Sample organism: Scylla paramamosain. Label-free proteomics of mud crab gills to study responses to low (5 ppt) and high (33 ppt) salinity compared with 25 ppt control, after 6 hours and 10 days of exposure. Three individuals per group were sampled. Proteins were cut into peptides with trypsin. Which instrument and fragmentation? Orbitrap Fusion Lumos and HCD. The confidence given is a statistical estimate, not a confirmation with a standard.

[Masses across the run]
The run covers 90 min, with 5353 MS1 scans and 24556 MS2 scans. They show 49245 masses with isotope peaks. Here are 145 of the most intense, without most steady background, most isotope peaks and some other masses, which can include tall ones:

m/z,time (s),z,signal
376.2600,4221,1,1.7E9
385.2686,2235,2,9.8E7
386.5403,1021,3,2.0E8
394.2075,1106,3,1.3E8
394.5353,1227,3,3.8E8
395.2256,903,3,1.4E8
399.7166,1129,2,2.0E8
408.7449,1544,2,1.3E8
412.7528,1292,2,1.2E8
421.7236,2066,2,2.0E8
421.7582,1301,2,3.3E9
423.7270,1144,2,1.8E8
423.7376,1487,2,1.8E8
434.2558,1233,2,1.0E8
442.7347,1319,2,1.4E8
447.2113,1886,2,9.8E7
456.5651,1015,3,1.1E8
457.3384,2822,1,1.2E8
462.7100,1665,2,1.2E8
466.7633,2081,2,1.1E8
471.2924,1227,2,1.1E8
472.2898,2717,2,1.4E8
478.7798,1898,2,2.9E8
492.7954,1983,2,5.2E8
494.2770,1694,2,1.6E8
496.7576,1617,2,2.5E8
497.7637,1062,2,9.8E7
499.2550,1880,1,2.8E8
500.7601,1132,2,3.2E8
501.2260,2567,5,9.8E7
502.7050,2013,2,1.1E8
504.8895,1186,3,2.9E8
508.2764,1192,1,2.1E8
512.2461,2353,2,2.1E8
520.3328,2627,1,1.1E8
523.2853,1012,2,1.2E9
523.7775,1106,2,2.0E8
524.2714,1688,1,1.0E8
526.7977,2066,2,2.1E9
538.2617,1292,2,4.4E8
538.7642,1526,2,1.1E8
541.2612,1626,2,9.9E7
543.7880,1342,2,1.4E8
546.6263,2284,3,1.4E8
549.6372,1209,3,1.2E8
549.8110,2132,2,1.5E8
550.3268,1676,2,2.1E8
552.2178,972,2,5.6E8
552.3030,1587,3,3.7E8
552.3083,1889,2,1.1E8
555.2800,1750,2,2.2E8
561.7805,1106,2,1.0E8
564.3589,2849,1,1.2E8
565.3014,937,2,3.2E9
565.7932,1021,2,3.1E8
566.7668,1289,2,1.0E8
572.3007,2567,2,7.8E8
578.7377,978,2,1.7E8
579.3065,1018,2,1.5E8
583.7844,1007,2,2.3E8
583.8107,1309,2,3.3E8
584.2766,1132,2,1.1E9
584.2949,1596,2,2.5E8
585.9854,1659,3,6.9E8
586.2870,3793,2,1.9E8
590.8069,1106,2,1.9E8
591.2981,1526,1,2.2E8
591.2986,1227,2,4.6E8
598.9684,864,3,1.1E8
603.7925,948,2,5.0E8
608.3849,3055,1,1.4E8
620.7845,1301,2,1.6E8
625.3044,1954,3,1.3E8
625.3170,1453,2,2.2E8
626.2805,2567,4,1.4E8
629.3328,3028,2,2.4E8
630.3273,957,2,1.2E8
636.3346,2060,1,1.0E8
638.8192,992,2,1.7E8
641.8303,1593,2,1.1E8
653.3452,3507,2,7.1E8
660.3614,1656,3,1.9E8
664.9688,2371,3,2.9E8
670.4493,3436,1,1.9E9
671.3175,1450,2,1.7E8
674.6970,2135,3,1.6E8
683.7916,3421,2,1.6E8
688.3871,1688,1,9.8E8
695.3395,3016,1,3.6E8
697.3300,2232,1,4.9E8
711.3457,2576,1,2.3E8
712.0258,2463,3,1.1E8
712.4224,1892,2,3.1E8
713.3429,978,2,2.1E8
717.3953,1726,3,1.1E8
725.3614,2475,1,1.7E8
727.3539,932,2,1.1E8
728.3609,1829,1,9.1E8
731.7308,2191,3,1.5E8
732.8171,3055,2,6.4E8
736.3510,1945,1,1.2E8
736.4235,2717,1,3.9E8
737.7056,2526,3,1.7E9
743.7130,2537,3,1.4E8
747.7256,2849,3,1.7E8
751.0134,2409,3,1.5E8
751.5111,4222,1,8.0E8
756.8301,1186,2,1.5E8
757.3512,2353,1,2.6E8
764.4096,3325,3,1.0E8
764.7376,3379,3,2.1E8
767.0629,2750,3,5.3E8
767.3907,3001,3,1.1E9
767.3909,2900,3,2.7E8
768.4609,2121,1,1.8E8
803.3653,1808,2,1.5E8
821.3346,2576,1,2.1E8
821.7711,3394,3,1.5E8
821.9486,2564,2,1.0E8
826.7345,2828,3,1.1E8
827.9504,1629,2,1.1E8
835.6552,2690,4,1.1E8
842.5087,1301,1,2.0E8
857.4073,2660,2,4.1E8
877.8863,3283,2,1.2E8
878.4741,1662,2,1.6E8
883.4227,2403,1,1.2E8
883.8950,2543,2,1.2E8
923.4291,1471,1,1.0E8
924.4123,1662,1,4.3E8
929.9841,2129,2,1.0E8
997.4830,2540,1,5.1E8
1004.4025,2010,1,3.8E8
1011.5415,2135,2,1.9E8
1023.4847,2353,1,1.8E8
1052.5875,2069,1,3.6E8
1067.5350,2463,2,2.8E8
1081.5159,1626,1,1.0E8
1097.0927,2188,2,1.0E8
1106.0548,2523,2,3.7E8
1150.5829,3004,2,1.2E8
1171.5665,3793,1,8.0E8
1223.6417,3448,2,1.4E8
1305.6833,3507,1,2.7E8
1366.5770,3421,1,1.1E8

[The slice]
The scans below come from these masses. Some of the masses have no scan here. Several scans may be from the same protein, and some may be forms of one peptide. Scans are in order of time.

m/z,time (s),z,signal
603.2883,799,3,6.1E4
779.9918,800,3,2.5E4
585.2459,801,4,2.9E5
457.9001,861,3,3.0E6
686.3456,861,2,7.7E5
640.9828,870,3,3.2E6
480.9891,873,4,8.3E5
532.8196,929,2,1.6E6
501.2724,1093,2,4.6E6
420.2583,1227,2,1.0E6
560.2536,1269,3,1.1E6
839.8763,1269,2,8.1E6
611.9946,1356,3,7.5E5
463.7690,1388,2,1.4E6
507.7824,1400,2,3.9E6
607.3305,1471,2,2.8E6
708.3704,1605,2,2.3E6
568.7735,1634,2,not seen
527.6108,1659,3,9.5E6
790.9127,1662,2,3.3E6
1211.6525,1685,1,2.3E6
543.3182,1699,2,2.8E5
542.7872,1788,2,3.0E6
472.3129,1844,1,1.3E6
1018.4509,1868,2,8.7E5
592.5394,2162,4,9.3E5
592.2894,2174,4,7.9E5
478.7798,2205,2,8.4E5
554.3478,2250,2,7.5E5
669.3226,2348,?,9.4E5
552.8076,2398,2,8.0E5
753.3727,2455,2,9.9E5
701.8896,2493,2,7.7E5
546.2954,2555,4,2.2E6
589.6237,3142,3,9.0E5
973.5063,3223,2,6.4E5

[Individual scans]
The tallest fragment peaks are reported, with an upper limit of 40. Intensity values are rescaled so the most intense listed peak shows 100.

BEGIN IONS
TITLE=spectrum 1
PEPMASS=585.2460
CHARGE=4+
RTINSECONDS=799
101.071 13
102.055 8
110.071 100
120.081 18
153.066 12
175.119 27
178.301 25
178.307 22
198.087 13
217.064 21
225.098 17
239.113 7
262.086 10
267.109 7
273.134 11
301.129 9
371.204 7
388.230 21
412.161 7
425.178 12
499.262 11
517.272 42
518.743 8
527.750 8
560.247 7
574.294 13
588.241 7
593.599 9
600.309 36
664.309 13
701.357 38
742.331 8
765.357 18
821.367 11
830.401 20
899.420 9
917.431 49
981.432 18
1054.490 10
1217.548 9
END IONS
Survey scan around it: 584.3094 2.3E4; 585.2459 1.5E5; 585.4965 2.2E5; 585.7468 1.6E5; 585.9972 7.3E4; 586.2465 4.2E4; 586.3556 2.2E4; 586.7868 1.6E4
Possible identities:
- M[+15.9949]NFSHGTHEYHSETM[+15.9949]ENVR | strong, 90%
Peak annotations: 102.055 = E immonium, 110.071 = H immonium, 120.081 = F immonium, 175.119 = y_1, 198.087 = b_2-CH4SO, 225.098 = internal SH, 239.113 = internal TH, 262.086 = b_2, 267.109 = internal HE, 273.134 = internal YH-CO, 301.129 = internal YH, 371.204 = y_3-NH3, 388.230 = y_3, 425.178 = internal GTHE, 499.262 = y_4-H2O, 517.272 = y_4, 600.309 = y_5-CH4SO, 664.309 = y_5, 701.357 = y_6-CH4SO, 765.357 = y_6, 830.401 = y_7-CH4SO, 917.431 = y_8-CH4SO, 981.432 = y_8, 1054.490 = y_9-CH4SO, 1217.548 = y_10-CH4SO

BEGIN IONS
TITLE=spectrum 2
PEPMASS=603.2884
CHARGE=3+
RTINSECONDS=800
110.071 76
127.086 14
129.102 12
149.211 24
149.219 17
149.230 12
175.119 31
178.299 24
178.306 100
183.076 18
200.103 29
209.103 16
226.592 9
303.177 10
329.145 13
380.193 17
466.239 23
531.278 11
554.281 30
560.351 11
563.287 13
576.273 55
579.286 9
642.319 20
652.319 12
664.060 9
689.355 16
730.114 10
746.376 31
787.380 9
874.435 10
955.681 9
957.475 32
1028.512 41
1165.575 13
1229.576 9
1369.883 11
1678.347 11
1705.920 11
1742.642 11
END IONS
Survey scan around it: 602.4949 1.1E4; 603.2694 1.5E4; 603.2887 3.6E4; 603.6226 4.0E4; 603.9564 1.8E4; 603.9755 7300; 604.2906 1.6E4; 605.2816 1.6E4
Possible identities:
- AQELHHAM[+15.9949]QGIGTNER | very strong, 99%
Peak annotations: 110.071 = H immonium, 175.119 = y_1, 183.076 = b_2-NH3, 200.103 = b_2, 329.145 = b_3, 380.193 = internal ELH, 576.273 = y_5, 579.286 = b_5, 689.355 = y_6, 746.376 = y_7, 787.380 = b_7, 874.435 = y_8, 957.475 = y_9-CH4SO, 1028.512 = y_10-CH4SO, 1165.575 = y_11-CH4SO, 1229.576 = y_11

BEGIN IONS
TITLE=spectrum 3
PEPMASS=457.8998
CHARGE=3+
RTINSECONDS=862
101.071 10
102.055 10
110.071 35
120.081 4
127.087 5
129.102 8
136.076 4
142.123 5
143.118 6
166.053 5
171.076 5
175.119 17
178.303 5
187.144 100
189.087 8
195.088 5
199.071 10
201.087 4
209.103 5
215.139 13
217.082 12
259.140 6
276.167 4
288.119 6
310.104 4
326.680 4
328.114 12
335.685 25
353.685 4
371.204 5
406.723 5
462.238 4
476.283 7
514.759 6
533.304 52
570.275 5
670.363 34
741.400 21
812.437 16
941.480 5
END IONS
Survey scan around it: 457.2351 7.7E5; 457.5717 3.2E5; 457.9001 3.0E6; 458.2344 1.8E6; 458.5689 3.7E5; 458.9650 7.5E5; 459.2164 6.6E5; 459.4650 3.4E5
Possible identities:
- TIESEAAHGTVTR | very strong, 98%
Peak annotations: 102.055 = E immonium, 110.071 = H immonium, 175.119 = y_1, 187.144 = a_2, 189.087 = internal ES-CO, 195.088 = internal HG, 199.071 = internal ES-H2O, 201.087 = internal EA, 209.103 = internal AH, 215.139 = b_2, 217.082 = internal ES, 259.140 = y_2-NH3, 276.167 = y_2, 288.119 = internal SEA, 326.680 = y_6-H2O²⁺, 335.685 = y_6²⁺, 371.204 = y_7²⁺, 406.723 = y_8²⁺, 462.238 = y_9-H2O²⁺, 476.283 = y_4, 514.759 = y_10²⁺, 533.304 = y_5, 570.275 = y_11-H2O²⁺, 670.363 = y_6, 741.400 = y_7, 812.437 = y_8, 941.480 = y_9

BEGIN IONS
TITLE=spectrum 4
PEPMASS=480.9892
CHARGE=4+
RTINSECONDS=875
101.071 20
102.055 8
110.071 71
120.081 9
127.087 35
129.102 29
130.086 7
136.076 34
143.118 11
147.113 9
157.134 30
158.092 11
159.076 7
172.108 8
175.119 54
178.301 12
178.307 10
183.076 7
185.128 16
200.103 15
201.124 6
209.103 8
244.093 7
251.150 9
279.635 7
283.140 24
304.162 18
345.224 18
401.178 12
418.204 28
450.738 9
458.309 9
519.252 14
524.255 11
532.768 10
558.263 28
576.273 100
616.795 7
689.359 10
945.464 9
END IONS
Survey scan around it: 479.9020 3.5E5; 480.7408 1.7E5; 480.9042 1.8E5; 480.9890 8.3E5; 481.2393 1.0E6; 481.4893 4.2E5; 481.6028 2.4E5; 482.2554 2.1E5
Relative to scan 2, this peptide measures about 113.08 Da heavier. Shared peaks include scan 2's y_1, y_5 and y_6.
Possible identities:
- LAQELHHAM[+15.9949]QGIGTNER | very strong, 99%
Peak annotations: 101.071 = Q immonium, 102.055 = E immonium, 110.071 = H immonium, 157.134 = a_2, 158.092 = y_1-NH3, 159.076 = internal GT, 172.108 = internal AQ-CO, 175.119 = y_1, 185.128 = b_2, 200.103 = internal AQ, 209.103 = internal HA, 244.093 = internal NE, 251.150 = internal LH, 279.635 = y_5-H2O²⁺, 304.162 = y_2, 401.178 = y_3-NH3, 418.204 = y_3, 450.738 = b_8²⁺, 519.252 = y_4, 524.255 = b_9²⁺, 558.263 = y_5-H2O, 576.273 = y_5, 616.795 = b_11²⁺, 689.359 = y_6

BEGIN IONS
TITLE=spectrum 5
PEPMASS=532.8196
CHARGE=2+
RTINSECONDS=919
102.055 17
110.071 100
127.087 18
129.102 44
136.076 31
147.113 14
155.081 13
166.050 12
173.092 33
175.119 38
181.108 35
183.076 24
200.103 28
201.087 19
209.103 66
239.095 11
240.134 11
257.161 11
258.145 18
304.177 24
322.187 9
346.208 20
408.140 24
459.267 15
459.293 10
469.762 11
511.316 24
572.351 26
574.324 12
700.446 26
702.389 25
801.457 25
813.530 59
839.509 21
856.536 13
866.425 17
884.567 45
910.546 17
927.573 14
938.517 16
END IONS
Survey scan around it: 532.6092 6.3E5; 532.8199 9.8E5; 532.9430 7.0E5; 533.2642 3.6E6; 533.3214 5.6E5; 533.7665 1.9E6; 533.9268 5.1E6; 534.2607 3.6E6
Possible identities:
- HALK[+43.0058]IVGQR | strong, 90%
Peak annotations: 110.071 = H immonium, 175.119 = y_1, 181.108 = a_2, 209.103 = b_2, 304.177 = b_3-H2O, 322.187 = b_3, 459.267 = y_4, 572.351 = y_5, 839.509 = y_7-NH3, 856.536 = y_7, 910.546 = y_8-NH3, 927.573 = y_8

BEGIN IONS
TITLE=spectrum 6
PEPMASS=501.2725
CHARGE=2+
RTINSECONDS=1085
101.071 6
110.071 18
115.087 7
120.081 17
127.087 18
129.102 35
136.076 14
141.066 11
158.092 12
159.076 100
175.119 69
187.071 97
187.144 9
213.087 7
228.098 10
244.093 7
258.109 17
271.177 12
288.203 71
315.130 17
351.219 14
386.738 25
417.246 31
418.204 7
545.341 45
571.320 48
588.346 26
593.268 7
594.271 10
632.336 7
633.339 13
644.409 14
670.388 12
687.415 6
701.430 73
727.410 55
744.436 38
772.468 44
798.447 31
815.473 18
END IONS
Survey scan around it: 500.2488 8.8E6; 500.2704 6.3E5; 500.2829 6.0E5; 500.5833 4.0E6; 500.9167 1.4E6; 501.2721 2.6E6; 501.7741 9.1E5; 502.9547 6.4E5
Possible identities:
- DAAGVK[+43.0058]EIR | strong, 90%
Peak annotations: 158.092 = y_1-NH3, 159.076 = a_2, 175.119 = y_1, 187.071 = b_2, 258.109 = b_3, 271.177 = y_2-NH3, 288.203 = y_2, 315.130 = b_4, 417.246 = y_3, 571.320 = y_4-NH3, 588.346 = y_4, 670.388 = y_5-NH3, 687.415 = y_5, 727.410 = y_6-NH3, 744.436 = y_6, 798.447 = y_7-NH3, 815.473 = y_7

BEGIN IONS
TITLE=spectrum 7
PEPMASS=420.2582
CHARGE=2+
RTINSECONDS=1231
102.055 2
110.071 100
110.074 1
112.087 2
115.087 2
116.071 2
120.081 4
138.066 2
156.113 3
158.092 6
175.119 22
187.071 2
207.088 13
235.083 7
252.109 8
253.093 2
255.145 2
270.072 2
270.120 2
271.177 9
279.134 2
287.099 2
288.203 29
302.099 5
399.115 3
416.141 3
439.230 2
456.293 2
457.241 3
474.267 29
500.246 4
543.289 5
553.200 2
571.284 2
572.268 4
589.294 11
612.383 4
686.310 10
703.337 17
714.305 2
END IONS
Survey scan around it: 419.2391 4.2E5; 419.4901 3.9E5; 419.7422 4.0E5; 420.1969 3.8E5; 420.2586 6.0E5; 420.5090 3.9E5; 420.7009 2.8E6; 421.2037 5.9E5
Possible identities:
- GAVGVLAPR | weak, 55%
- VQGVALPR | very weak, 5%
- something else | weak, 40%
Peak annotations (top candidate): 112.087 = R-NH3 immonium, 158.092 = y_1-NH3, 175.119 = y_1, 255.145 = y_2-NH3, 456.293 = y_4, 612.383 = y_6

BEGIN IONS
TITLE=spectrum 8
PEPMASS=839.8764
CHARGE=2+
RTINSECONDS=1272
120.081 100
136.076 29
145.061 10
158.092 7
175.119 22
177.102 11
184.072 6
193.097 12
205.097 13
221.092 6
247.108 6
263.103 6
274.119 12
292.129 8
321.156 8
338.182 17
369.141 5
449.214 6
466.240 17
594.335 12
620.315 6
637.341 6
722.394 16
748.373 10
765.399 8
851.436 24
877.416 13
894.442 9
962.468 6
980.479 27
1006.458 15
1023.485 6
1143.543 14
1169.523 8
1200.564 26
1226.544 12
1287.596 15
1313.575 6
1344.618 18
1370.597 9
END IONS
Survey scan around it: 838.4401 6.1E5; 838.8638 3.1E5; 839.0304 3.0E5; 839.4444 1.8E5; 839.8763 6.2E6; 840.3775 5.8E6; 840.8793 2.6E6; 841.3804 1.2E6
Possible identities: unassigned

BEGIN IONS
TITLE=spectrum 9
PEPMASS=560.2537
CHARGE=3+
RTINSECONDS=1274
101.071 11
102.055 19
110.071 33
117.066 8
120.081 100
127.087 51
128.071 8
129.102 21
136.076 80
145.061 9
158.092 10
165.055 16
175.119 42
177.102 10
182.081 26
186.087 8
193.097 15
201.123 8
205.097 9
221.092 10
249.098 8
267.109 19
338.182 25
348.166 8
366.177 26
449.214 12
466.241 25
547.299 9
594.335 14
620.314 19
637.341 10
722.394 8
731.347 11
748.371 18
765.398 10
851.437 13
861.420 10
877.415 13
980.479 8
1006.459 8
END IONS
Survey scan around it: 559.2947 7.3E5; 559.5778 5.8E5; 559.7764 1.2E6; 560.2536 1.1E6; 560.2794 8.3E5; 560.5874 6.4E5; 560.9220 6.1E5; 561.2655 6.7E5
Possible identities: no reliable match

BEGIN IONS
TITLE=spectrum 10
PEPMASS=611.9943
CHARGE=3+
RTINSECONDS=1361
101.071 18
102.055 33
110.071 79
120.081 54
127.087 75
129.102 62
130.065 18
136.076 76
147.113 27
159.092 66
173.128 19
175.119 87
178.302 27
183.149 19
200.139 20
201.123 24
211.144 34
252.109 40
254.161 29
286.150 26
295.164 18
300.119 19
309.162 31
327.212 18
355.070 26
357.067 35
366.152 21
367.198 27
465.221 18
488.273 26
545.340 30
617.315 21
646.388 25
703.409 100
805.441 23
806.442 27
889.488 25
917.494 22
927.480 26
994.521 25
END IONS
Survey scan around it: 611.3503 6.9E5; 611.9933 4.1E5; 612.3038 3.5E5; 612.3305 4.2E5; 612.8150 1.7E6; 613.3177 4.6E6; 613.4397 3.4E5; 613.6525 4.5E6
Possible identities:
- PRPHELGGTWGTGTIVR | very strong, 99%
Peak annotations: 102.055 = E immonium, 110.071 = H immonium, 159.092 = W immonium, 175.119 = y_1, 254.161 = b_2, 309.162 = b_5²⁺, 488.273 = b_4, 545.340 = y_5, 617.315 = b_5, 646.388 = y_6, 703.409 = y_7, 889.488 = y_8, 917.494 = precursor²⁺, 927.480 = b_9-H2O

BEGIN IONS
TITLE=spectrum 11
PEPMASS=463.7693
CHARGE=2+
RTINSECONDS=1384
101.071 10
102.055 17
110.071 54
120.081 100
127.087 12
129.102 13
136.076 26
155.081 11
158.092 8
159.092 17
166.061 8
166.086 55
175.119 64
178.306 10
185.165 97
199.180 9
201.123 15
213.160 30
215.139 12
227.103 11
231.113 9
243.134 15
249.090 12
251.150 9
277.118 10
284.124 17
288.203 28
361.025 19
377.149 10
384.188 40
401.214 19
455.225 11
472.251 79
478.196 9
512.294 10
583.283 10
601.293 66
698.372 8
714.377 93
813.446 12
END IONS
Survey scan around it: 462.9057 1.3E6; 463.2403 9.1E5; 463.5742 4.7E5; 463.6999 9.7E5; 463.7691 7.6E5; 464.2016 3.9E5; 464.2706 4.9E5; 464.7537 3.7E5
Possible identities:
- LVIEAPER | very strong, 99%
Peak annotations: 102.055 = E immonium, 158.092 = y_1-NH3, 175.119 = y_1, 185.165 = a_2, 213.160 = b_2, 215.139 = internal IE-CO, 227.103 = internal PE, 243.134 = internal IE, 384.188 = y_3-NH3, 401.214 = y_3, 455.225 = y_4-NH3, 472.251 = y_4, 583.283 = y_5-H2O, 601.293 = y_5, 714.377 = y_6, 813.446 = y_7

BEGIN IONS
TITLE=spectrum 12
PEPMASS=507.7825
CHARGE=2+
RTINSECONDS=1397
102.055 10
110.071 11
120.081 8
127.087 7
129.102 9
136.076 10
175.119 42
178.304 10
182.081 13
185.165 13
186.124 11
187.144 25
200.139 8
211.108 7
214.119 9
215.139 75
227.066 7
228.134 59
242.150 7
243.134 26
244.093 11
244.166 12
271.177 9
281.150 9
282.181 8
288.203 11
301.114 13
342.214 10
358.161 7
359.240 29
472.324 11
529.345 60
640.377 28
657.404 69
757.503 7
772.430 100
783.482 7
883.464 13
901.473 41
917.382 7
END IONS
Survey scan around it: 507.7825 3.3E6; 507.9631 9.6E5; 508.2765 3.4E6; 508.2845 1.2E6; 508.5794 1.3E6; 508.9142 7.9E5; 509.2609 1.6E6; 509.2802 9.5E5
Possible identities:
- LEDQGIALR | very strong, 99%
Peak annotations: 102.055 = E immonium, 175.119 = y_1, 215.139 = a_2, 242.150 = internal GIA, 243.134 = b_2, 244.093 = internal DQ, 271.177 = y_2-NH3, 288.203 = y_2, 301.114 = internal DQG, 342.214 = y_3-NH3, 358.161 = b_3, 359.240 = y_3, 472.324 = y_4, 529.345 = y_5, 640.377 = y_6-NH3, 657.404 = y_6, 772.430 = y_7, 883.464 = y_8-H2O, 901.473 = y_8

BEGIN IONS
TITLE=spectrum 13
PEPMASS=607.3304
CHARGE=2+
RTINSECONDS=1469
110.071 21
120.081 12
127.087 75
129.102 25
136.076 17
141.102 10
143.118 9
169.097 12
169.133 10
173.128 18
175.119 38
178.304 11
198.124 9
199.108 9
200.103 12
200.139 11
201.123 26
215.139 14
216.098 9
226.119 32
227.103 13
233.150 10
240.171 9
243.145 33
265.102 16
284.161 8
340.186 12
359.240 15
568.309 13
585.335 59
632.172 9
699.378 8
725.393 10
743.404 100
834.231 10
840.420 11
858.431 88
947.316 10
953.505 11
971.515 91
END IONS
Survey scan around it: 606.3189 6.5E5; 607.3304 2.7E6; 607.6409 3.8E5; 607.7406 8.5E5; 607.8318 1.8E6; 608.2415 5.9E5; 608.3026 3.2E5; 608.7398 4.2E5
Possible identities:
- AK[+43.0058]LDGTPELAR | moderate, 80%
- [+43.0058]-AKLDGTPELAR | very weak, 10%
Peak annotations (top candidate): 175.119 = y_1, 199.108 = internal TP, 226.119 = b_2-NH3, 227.103 = internal PE, 243.145 = b_2, 340.186 = internal PEL, 359.240 = y_3, 568.309 = y_5-NH3, 585.335 = y_5, 725.393 = y_7-H2O, 743.404 = y_7, 840.420 = y_8-H2O, 858.431 = y_8, 953.505 = y_9-H2O, 971.515 = y_9

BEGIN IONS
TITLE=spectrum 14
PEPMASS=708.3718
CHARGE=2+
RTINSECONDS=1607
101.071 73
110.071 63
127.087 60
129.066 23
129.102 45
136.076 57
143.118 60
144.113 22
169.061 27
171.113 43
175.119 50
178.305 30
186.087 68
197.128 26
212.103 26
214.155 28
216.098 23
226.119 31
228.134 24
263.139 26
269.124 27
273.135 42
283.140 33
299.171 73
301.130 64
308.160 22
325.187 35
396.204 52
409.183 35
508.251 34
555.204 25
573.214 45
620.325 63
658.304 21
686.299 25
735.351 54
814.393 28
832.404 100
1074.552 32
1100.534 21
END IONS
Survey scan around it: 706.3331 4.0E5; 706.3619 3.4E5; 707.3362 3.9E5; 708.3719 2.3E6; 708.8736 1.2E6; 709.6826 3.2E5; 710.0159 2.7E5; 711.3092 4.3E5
Possible identities:
- AVQLTAPN[+0.9840]GSSEIK | strong, 85%
- something else | very weak, 15%
Peak annotations: 101.071 = Q immonium, 129.102 = y_1-H2O, 143.118 = a_2, 171.113 = b_2, 299.171 = b_3, 573.214 = internal PN[+0.9840]GSSE, 620.325 = y_6, 735.351 = y_7, 814.393 = y_8-H2O, 832.404 = y_8

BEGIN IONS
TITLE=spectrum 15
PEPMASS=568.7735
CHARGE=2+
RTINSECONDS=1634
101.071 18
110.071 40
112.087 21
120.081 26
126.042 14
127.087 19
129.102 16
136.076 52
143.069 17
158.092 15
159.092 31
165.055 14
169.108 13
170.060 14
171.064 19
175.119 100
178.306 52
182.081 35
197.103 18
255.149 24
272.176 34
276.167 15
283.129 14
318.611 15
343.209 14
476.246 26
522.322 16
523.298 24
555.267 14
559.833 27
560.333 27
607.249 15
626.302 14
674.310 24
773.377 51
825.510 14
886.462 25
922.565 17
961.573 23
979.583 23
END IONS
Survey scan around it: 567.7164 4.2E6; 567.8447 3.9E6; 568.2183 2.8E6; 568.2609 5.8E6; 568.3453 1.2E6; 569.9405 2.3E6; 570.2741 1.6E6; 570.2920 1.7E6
Possible identities:
- WLVM[+15.9949]DAETR | strong, 90%
Peak annotations: 112.087 = R-NH3 immonium, 158.092 = y_1-NH3, 159.092 = W immonium, 175.119 = y_1, 272.176 = a_2, 276.167 = y_2, 476.246 = y_4, 674.310 = y_6-CH4SO, 773.377 = y_7-CH4SO, 886.462 = y_8-CH4SO

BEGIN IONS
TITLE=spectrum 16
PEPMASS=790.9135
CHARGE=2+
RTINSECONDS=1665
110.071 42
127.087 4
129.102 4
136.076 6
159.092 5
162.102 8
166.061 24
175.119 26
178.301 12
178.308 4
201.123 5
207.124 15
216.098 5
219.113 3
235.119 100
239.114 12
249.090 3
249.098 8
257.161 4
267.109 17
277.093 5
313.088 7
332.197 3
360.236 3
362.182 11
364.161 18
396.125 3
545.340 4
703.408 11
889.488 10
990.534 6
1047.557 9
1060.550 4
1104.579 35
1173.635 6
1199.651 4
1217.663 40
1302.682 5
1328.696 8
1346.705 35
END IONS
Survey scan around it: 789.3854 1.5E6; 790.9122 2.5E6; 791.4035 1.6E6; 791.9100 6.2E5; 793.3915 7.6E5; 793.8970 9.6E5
Against scan 10, the neutral mass is about 253.15 Da lighter. The peaks in common include that scan's y_1, y_5, y_7 and y_8. Moved by the same mass: that scan's b_4 to 235.119 (b_2 here), b_5 to 364.161 (b_3 here).
Possible identities:
- PHELGGTWGTGTIVR | very strong, 99%
Peak annotations: 110.071 = H immonium, 159.092 = W immonium, 175.119 = y_1, 207.124 = a_2, 216.098 = internal GGT, 235.119 = b_2, 239.114 = internal HE-CO, 249.098 = internal HE-H2O, 257.161 = y_2-NH3, 267.109 = internal HE, 364.161 = b_3, 545.340 = y_5, 703.408 = y_7, 889.488 = y_8, 990.534 = y_9, 1047.557 = y_10, 1104.579 = y_11, 1199.651 = y_12-H2O, 1217.663 = y_12, 1328.696 = y_13-H2O, 1346.705 = y_13

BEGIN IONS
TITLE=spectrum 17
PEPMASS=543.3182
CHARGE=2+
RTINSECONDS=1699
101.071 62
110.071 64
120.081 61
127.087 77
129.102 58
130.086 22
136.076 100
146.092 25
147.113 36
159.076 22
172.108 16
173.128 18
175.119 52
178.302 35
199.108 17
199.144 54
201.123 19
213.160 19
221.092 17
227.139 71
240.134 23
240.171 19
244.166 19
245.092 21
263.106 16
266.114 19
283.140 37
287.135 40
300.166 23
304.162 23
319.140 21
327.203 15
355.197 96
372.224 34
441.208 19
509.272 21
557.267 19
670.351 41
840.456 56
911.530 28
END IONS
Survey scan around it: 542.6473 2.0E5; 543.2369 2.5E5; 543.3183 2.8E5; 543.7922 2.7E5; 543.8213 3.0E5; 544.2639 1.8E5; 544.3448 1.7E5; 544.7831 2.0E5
Possible identities:
- DRGDLLLGVK | strong, 90%
Peak annotations: 129.102 = y_1-H2O, 130.086 = y_1-NH3, 147.113 = y_1, 557.267 = b_5, 670.351 = b_6, 840.456 = b_8

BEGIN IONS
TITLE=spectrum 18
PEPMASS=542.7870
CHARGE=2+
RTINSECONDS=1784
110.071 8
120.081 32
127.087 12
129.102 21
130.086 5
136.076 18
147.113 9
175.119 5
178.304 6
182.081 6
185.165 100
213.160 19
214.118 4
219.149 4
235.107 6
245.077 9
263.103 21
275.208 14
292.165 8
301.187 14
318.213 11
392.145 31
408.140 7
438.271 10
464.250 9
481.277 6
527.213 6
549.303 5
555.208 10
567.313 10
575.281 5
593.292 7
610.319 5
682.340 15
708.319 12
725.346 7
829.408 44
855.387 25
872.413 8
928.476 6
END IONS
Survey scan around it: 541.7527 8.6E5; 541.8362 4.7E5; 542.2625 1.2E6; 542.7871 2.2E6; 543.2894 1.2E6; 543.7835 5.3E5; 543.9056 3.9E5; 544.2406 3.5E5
Possible identities:
- LVFDEYK[+43.0058]K | moderate, 65%
- [+43.0058]-LVFDEYKK | very weak, 20%
- something else | very weak, 15%
Peak annotations (top candidate): 120.081 = F immonium, 129.102 = y_1-H2O, 130.086 = y_1-NH3, 136.076 = Y immonium, 147.113 = y_1, 185.165 = a_2, 213.160 = b_2, 235.107 = internal FD-CO, 245.077 = internal DE, 263.103 = internal FD, 301.187 = y_2-NH3, 318.213 = y_2, 392.145 = internal FDE, 408.140 = internal DEY, 464.250 = y_3-NH3, 481.277 = y_3, 555.208 = internal FDEY, 593.292 = y_4-NH3, 610.319 = y_4, 708.319 = y_5-NH3, 725.346 = y_5, 855.387 = y_6-NH3, 872.413 = y_6

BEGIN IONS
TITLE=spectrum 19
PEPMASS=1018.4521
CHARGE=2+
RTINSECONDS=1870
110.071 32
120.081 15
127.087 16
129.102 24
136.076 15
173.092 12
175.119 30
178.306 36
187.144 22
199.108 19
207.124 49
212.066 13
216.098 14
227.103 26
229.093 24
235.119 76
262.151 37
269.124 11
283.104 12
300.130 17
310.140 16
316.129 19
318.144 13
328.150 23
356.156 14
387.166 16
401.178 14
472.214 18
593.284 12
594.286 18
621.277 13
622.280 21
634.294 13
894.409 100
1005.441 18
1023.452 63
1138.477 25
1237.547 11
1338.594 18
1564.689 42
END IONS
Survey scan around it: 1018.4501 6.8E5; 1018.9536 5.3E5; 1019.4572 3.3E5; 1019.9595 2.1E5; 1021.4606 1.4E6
Possible identities:
- ATNNAPETVDEPYGWESR | very strong, 99%
Peak annotations: 136.076 = Y immonium, 173.092 = b_2, 175.119 = y_1, 199.108 = internal PE-CO, 216.098 = internal TN, 227.103 = internal PE, 229.093 = internal NN, 262.151 = y_2, 269.124 = b_3-H2O, 300.130 = internal NNA, 310.140 = internal PET-H2O, 316.129 = internal WE, 318.144 = internal PYG, 328.150 = internal PET, 401.178 = b_4, 472.214 = b_5, 634.294 = y_5, 894.409 = y_7, 1005.441 = y_8-H2O, 1023.452 = y_8, 1138.477 = y_9, 1237.547 = y_10, 1338.594 = y_11, 1564.689 = y_13

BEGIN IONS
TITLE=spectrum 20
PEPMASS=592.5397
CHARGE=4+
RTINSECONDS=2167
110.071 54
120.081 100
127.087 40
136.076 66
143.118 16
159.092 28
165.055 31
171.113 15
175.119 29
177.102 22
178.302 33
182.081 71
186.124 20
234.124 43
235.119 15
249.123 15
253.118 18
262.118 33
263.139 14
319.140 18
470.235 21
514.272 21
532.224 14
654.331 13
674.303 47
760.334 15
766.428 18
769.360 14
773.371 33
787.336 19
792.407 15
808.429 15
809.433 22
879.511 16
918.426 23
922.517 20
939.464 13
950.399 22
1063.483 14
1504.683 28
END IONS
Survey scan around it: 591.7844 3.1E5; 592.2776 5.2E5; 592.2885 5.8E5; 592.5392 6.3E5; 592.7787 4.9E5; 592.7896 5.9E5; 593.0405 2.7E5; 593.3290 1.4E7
Possible identities:
- LGFNVPPHPQDDYLVC[+57.0215]THTR at M+1 | strong, 90%
Peak annotations: 110.071 = H immonium, 120.081 = F immonium, 136.076 = Y immonium, 143.118 = a_2, 171.113 = b_2, 175.119 = y_1, 234.124 = internal FN-CO, 235.119 = internal PH, 249.123 = y_4-NH3²⁺, 262.118 = internal FN, 319.140 = internal GFN, 514.272 = y_4, 674.303 = y_5, 773.371 = y_6, 918.426 = y_15²⁺, 1504.683 = y_12

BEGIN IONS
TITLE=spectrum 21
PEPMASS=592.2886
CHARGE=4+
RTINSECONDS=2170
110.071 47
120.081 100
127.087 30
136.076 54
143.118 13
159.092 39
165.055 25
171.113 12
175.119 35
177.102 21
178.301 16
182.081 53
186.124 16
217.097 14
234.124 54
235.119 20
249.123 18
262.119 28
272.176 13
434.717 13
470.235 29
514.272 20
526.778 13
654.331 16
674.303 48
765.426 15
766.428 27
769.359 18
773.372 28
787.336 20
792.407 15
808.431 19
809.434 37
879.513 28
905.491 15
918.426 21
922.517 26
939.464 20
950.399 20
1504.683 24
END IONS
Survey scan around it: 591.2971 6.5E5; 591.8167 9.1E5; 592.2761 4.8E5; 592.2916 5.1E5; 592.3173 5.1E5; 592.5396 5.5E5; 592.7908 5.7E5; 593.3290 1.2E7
Possible identities:
- LGFNVPPHPQDDYLVC[+57.0215]THTR | strong, 90%
Peak annotations: 110.071 = H immonium, 120.081 = F immonium, 136.076 = Y immonium, 143.118 = a_2, 171.113 = b_2, 175.119 = y_1, 249.123 = y_4-NH3²⁺, 514.272 = y_4, 674.303 = y_5, 773.372 = y_6, 918.426 = y_15²⁺, 1504.683 = y_12

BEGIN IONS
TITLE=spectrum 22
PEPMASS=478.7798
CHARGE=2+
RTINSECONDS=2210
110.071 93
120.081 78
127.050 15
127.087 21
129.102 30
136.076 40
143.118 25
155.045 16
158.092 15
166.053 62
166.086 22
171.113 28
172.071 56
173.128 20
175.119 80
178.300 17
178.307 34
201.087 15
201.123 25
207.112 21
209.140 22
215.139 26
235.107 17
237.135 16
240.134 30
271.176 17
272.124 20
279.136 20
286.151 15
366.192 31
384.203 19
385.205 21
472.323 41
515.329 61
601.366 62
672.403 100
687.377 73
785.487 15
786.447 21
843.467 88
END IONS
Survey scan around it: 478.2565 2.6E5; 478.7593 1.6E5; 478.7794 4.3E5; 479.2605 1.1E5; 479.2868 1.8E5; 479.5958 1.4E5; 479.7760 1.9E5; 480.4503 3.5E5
Possible identities:
- GNIAEALLR | very strong, 99%
Peak annotations: 155.045 = b_2-NH3, 158.092 = y_1-NH3, 172.071 = b_2, 175.119 = y_1, 271.176 = y_2-NH3, 272.124 = internal AEA, 385.205 = internal IAEA, 472.323 = y_4, 601.366 = y_5, 672.403 = y_6, 785.487 = y_7

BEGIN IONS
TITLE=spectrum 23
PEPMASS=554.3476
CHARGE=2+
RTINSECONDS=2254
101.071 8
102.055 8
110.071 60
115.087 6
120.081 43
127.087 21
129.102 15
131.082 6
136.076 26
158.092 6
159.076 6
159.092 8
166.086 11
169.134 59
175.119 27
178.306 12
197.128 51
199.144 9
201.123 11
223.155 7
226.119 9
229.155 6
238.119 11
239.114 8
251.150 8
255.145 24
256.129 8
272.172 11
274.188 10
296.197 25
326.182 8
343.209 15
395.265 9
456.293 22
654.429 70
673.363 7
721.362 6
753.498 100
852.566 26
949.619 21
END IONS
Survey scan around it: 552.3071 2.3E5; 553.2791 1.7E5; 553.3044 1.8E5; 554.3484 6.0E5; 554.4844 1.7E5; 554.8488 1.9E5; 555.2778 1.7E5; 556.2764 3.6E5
Possible identities:
- GTPVVVVLAPR | very strong, 99%
Peak annotations: 131.082 = a_2, 158.092 = y_1-NH3, 159.076 = b_2, 169.134 = internal PV-CO, 175.119 = y_1, 197.128 = internal PV, 199.144 = internal VV, 238.119 = b_3-H2O, 255.145 = y_2-NH3, 256.129 = b_3, 272.172 = y_2, 296.197 = internal PVV, 326.182 = y_3-NH3, 343.209 = y_3, 395.265 = internal PVVV, 456.293 = y_4, 654.429 = y_6, 753.498 = y_7, 852.566 = y_8, 949.619 = y_9

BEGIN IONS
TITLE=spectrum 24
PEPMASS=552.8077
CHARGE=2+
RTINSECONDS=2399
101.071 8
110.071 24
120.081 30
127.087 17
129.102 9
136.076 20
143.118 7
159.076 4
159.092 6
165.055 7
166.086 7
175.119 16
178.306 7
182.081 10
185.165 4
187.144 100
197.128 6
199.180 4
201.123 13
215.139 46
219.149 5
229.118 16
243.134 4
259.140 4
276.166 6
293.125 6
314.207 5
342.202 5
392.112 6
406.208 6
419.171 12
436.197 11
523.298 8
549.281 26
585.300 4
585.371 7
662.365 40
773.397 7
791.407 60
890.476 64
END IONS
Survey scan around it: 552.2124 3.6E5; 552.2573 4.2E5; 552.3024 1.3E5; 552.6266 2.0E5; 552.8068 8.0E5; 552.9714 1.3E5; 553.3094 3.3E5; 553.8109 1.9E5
Possible identities:
- TLVEILC[+57.0215]TR | very strong, 99%
Peak annotations: 175.119 = y_1, 187.144 = a_2, 197.128 = b_2-H2O, 201.123 = internal VE-CO, 215.139 = b_2, 229.118 = internal VE, 243.134 = internal EI, 259.140 = y_2-NH3, 276.166 = y_2, 314.207 = b_3, 342.202 = internal LVE, 419.171 = y_3-NH3, 436.197 = y_3, 549.281 = y_4, 662.365 = y_5, 773.397 = y_6-H2O, 791.407 = y_6, 890.476 = y_7

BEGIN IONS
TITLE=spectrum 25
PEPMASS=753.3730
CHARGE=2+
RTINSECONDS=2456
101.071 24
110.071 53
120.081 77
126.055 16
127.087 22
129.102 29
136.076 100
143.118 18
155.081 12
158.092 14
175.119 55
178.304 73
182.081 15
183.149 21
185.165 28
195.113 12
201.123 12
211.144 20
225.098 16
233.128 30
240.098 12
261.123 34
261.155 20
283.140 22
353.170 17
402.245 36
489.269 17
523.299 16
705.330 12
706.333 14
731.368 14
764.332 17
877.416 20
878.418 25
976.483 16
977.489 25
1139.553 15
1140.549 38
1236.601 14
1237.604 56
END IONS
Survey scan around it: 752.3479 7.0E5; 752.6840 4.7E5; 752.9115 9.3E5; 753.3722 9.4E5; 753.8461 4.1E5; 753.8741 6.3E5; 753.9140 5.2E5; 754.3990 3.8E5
Possible identities:
- TAPPYVINWSSDR | very strong, 99%
Peak annotations: 136.076 = Y immonium, 155.081 = b_2-H2O, 158.092 = y_1-NH3, 175.119 = y_1, 764.332 = y_6, 877.416 = y_7, 976.483 = y_8, 1139.553 = y_9, 1236.601 = y_10

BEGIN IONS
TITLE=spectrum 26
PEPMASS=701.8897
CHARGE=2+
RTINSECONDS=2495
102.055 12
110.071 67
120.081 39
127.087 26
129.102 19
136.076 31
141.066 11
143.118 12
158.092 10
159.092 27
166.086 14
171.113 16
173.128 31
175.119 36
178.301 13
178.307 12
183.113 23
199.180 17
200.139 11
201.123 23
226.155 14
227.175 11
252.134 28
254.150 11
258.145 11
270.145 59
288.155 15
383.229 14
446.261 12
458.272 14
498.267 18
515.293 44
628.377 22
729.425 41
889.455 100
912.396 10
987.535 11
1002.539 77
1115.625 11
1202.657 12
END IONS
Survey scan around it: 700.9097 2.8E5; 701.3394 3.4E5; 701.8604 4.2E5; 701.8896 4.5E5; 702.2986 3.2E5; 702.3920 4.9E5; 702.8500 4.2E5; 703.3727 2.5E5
Possible identities:
- LSSIIC[+57.0215]TIGPVSR | very strong, 99%
Peak annotations: 143.118 = internal IG-CO, 158.092 = y_1-NH3, 171.113 = internal IG, 173.128 = a_2, 175.119 = y_1, 183.113 = b_2-H2O, 199.180 = internal II-CO, 201.123 = b_2, 227.175 = internal II, 254.150 = internal GPV, 270.145 = b_3-H2O, 288.155 = b_3, 383.229 = b_4-H2O, 458.272 = y_4, 498.267 = y_5-NH3, 515.293 = y_5, 628.377 = y_6, 729.425 = y_7, 889.455 = y_8, 1002.539 = y_9, 1115.625 = y_10, 1202.657 = y_11

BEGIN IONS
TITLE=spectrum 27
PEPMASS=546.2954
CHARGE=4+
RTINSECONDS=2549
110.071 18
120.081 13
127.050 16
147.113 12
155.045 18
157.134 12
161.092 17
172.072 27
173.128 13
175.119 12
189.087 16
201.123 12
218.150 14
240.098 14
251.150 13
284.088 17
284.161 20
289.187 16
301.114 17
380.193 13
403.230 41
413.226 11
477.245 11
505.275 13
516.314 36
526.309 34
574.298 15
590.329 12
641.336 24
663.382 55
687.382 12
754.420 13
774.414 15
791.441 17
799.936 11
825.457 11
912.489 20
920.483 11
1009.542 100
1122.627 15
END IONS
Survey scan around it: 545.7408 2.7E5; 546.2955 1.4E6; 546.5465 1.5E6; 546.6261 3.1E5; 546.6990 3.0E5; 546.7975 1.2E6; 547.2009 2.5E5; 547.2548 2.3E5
Possible identities:
- TSLAGGPPLEHLPSALDLHTR | very strong, 99%
Peak annotations: 110.071 = H immonium, 161.092 = a_2, 173.128 = internal SL-CO, 175.119 = y_1, 189.087 = b_2, 201.123 = internal SL, 251.150 = internal HL, 284.161 = b_3-H2O, 380.193 = internal LEH, 413.226 = y_3, 477.245 = internal PLEH, 505.275 = y_9²⁺, 526.309 = y_4, 574.298 = internal PPLEH, 590.329 = internal PLEHL, 641.336 = y_5, 687.382 = internal PPLEHL, 754.420 = y_6, 799.936 = y_14²⁺, 825.457 = y_7, 912.489 = y_8, 1009.542 = y_9, 1122.627 = y_10

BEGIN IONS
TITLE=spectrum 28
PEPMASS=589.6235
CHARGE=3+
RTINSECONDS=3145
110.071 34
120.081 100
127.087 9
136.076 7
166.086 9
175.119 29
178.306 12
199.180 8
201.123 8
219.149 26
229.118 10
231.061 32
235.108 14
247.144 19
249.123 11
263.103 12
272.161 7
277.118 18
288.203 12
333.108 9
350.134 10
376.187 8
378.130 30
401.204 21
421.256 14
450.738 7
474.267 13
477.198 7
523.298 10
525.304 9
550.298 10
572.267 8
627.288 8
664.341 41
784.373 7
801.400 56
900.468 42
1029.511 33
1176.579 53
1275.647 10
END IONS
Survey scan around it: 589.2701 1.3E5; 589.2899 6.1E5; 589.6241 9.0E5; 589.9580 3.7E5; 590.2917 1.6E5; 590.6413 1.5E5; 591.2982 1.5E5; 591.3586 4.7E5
Possible identities: none found

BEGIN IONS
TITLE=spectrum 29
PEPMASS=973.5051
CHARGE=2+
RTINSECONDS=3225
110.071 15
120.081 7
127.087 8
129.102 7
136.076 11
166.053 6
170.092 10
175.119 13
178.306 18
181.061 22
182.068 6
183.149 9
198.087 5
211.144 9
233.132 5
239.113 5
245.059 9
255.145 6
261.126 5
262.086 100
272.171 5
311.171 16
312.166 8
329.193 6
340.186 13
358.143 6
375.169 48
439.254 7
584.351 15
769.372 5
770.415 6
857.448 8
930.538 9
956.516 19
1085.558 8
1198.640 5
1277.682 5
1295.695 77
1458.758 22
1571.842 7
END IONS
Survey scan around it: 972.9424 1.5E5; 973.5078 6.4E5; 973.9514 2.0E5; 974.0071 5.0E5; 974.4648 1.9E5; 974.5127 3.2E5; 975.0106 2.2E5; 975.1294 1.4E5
Possible identities:
- NM[+15.9949]LLYPLEVSGEGVVGPR | very strong, 99%
Peak annotations: 136.076 = Y immonium, 175.119 = y_1, 183.149 = internal PL-CO, 198.087 = b_2-CH4SO, 211.144 = internal PL, 233.132 = internal M[+15.9949]L-CO, 245.059 = b_2-NH3, 255.145 = y_2-NH3, 261.126 = internal M[+15.9949]L, 262.086 = b_2, 272.171 = y_2, 311.171 = b_3-CH4SO, 312.166 = y_3-NH3, 329.193 = y_3, 340.186 = internal PLE, 358.143 = b_3-NH3, 375.169 = b_3, 439.254 = internal PLEV, 584.351 = y_6, 770.415 = y_8, 857.448 = y_9, 956.516 = y_10, 1085.558 = y_11, 1198.640 = y_12, 1277.682 = y_13-H2O, 1295.695 = y_13, 1458.758 = y_14, 1571.842 = y_15

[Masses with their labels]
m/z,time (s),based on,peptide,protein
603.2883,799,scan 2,AQELHHAM[+15.9949]QGIGTNER,Annexin (A0AAW0T7Q6)
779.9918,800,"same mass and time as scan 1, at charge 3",M[+15.9949]NFSHGTHEYHSETM[+15.9949]ENVR,Pyruvate kinase (A0AAW0SXD5)
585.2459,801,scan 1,M[+15.9949]NFSHGTHEYHSETM[+15.9949]ENVR,Pyruvate kinase (A0AAW0SXD5)
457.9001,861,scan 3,TIESEAAHGTVTR,Isocitrate dehydrogenase [NADP] (A0AAW0TS96)
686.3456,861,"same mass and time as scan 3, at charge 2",TIESEAAHGTVTR,Isocitrate dehydrogenase [NADP] (A0AAW0TS96)
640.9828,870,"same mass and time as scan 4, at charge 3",LAQELHHAM[+15.9949]QGIGTNER,Annexin (A0AAW0T7Q6)
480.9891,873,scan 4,LAQELHHAM[+15.9949]QGIGTNER,Annexin (A0AAW0T7Q6)
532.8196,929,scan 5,HALK[+43.0058]IVGQR,Chitin-binding type-4 domain-containing protein (A0AAW0UNA1)
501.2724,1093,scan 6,DAAGVK[+43.0058]EIR,Pyruvate kinase (A0AAW0SXD5)
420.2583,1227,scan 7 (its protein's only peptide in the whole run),GAVGVLAPR (uncertain),"Uncharacterized protein (A0AAW0SFV1), if the peptide is right (rests on one peptide)"
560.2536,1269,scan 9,unlabelled,-
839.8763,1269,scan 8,unlabelled,-
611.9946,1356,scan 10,PRPHELGGTWGTGTIVR,Chitin-binding type-4 domain-containing protein (A0AAW0UNA1)
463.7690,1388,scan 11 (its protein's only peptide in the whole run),LVIEAPER,Methyltransferase-like 26 (A0AAW0UB60) (rests on one peptide)
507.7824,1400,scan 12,LEDQGIALR,thioredoxin-dependent peroxiredoxin (A0AAW0U164)
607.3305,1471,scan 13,AK[+43.0058]LDGTPELAR (site uncertain),Isocitrate dehydrogenase [NADP] (A0AAW0TS96)
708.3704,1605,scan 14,AVQLTAPN[+0.9840]GSSEIK,Chitin-binding type-4 domain-containing protein (A0AAW0UNA1)
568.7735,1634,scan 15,WLVM[+15.9949]DAETR,Echinoderm microtubule-associated protein-like 2 (A0AAW0T9S6)
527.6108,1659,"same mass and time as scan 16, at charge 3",PHELGGTWGTGTIVR,Chitin-binding type-4 domain-containing protein (A0AAW0UNA1)
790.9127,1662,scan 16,PHELGGTWGTGTIVR,Chitin-binding type-4 domain-containing protein (A0AAW0UNA1)
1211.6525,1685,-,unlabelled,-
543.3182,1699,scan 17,DRGDLLLGVK,Pyruvate kinase (A0AAW0SXD5)
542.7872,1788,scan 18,LVFDEYK[+43.0058]K (site uncertain),Annexin (A0AAW0T7Q6)
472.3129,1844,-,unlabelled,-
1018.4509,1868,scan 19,ATNNAPETVDEPYGWESR,Staphylococcal nuclease domain-containing protein 1 (A0AAW0TAN0)
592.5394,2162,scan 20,LGFNVPPHPQDDYLVC[+57.0215]THTR at M+1,Chitin-binding type-4 domain-containing protein (A0AAW0UNA1)
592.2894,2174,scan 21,LGFNVPPHPQDDYLVC[+57.0215]THTR,Chitin-binding type-4 domain-containing protein (A0AAW0UNA1)
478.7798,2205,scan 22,GNIAEALLR,Staphylococcal nuclease domain-containing protein 1 (A0AAW0TAN0)
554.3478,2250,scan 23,GTPVVVVLAPR,phospholipase D (A0AAW0TD05)
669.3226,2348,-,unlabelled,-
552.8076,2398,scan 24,TLVEILC[+57.0215]TR,Annexin (A0AAW0T7Q6)
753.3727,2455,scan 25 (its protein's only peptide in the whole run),TAPPYVINWSSDR,MATH domain-containing protein (A0AAW0SA75) (rests on one peptide)
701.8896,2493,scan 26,LSSIIC[+57.0215]TIGPVSR,Pyruvate kinase (A0AAW0SXD5)
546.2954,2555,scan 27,TSLAGGPPLEHLPSALDLHTR,Chitin-binding type-4 domain-containing protein (A0AAW0UNA1)
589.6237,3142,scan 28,unlabelled,-
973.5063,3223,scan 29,NM[+15.9949]LLYPLEVSGEGVVGPR,phospholipase D (A0AAW0TD05)

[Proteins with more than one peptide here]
- Scans 1, 6, 17 and 26: 4 peptides of Pyruvate kinase (O3P69_019659, A0AAW0SXD5). These scans cover residues 38-50, 68-86, 219-228 and 241-249 of its 515 residues.
- Scans 2, 4, 18 and 24: 4 peptides of Annexin (O3P69_015822, A0AAW0T7Q6). These scans cover residues 333-358 and 448-455 of its 558 residues.
- Scans 3 and 13: 2 peptides of Isocitrate dehydrogenase [NADP] (O3P69_013028, A0AAW0TS96). These scans cover residues 342-354 and 384-394 of its 450 residues.
- Scans 5, 10, 14, 16, 20, 21 and 27: 6 peptides of Chitin-binding type-4 domain-containing protein (O3P69_002488, A0AAW0UNA1). These scans cover residues 36-55, 71-87, 131-139, 142-155 and 202-222 of its 239 residues.
- Scans 19 and 22: 2 peptides of Staphylococcal nuclease domain-containing protein 1 (O3P69_016033, A0AAW0TAN0). These scans cover residues 53-70 and 269-277 of its 891 residues.
- Scans 23 and 29: 2 peptides of phospholipase D (O3P69_012226, A0AAW0TD05). These scans cover residues 450-460 and 901-918 of its 945 residues.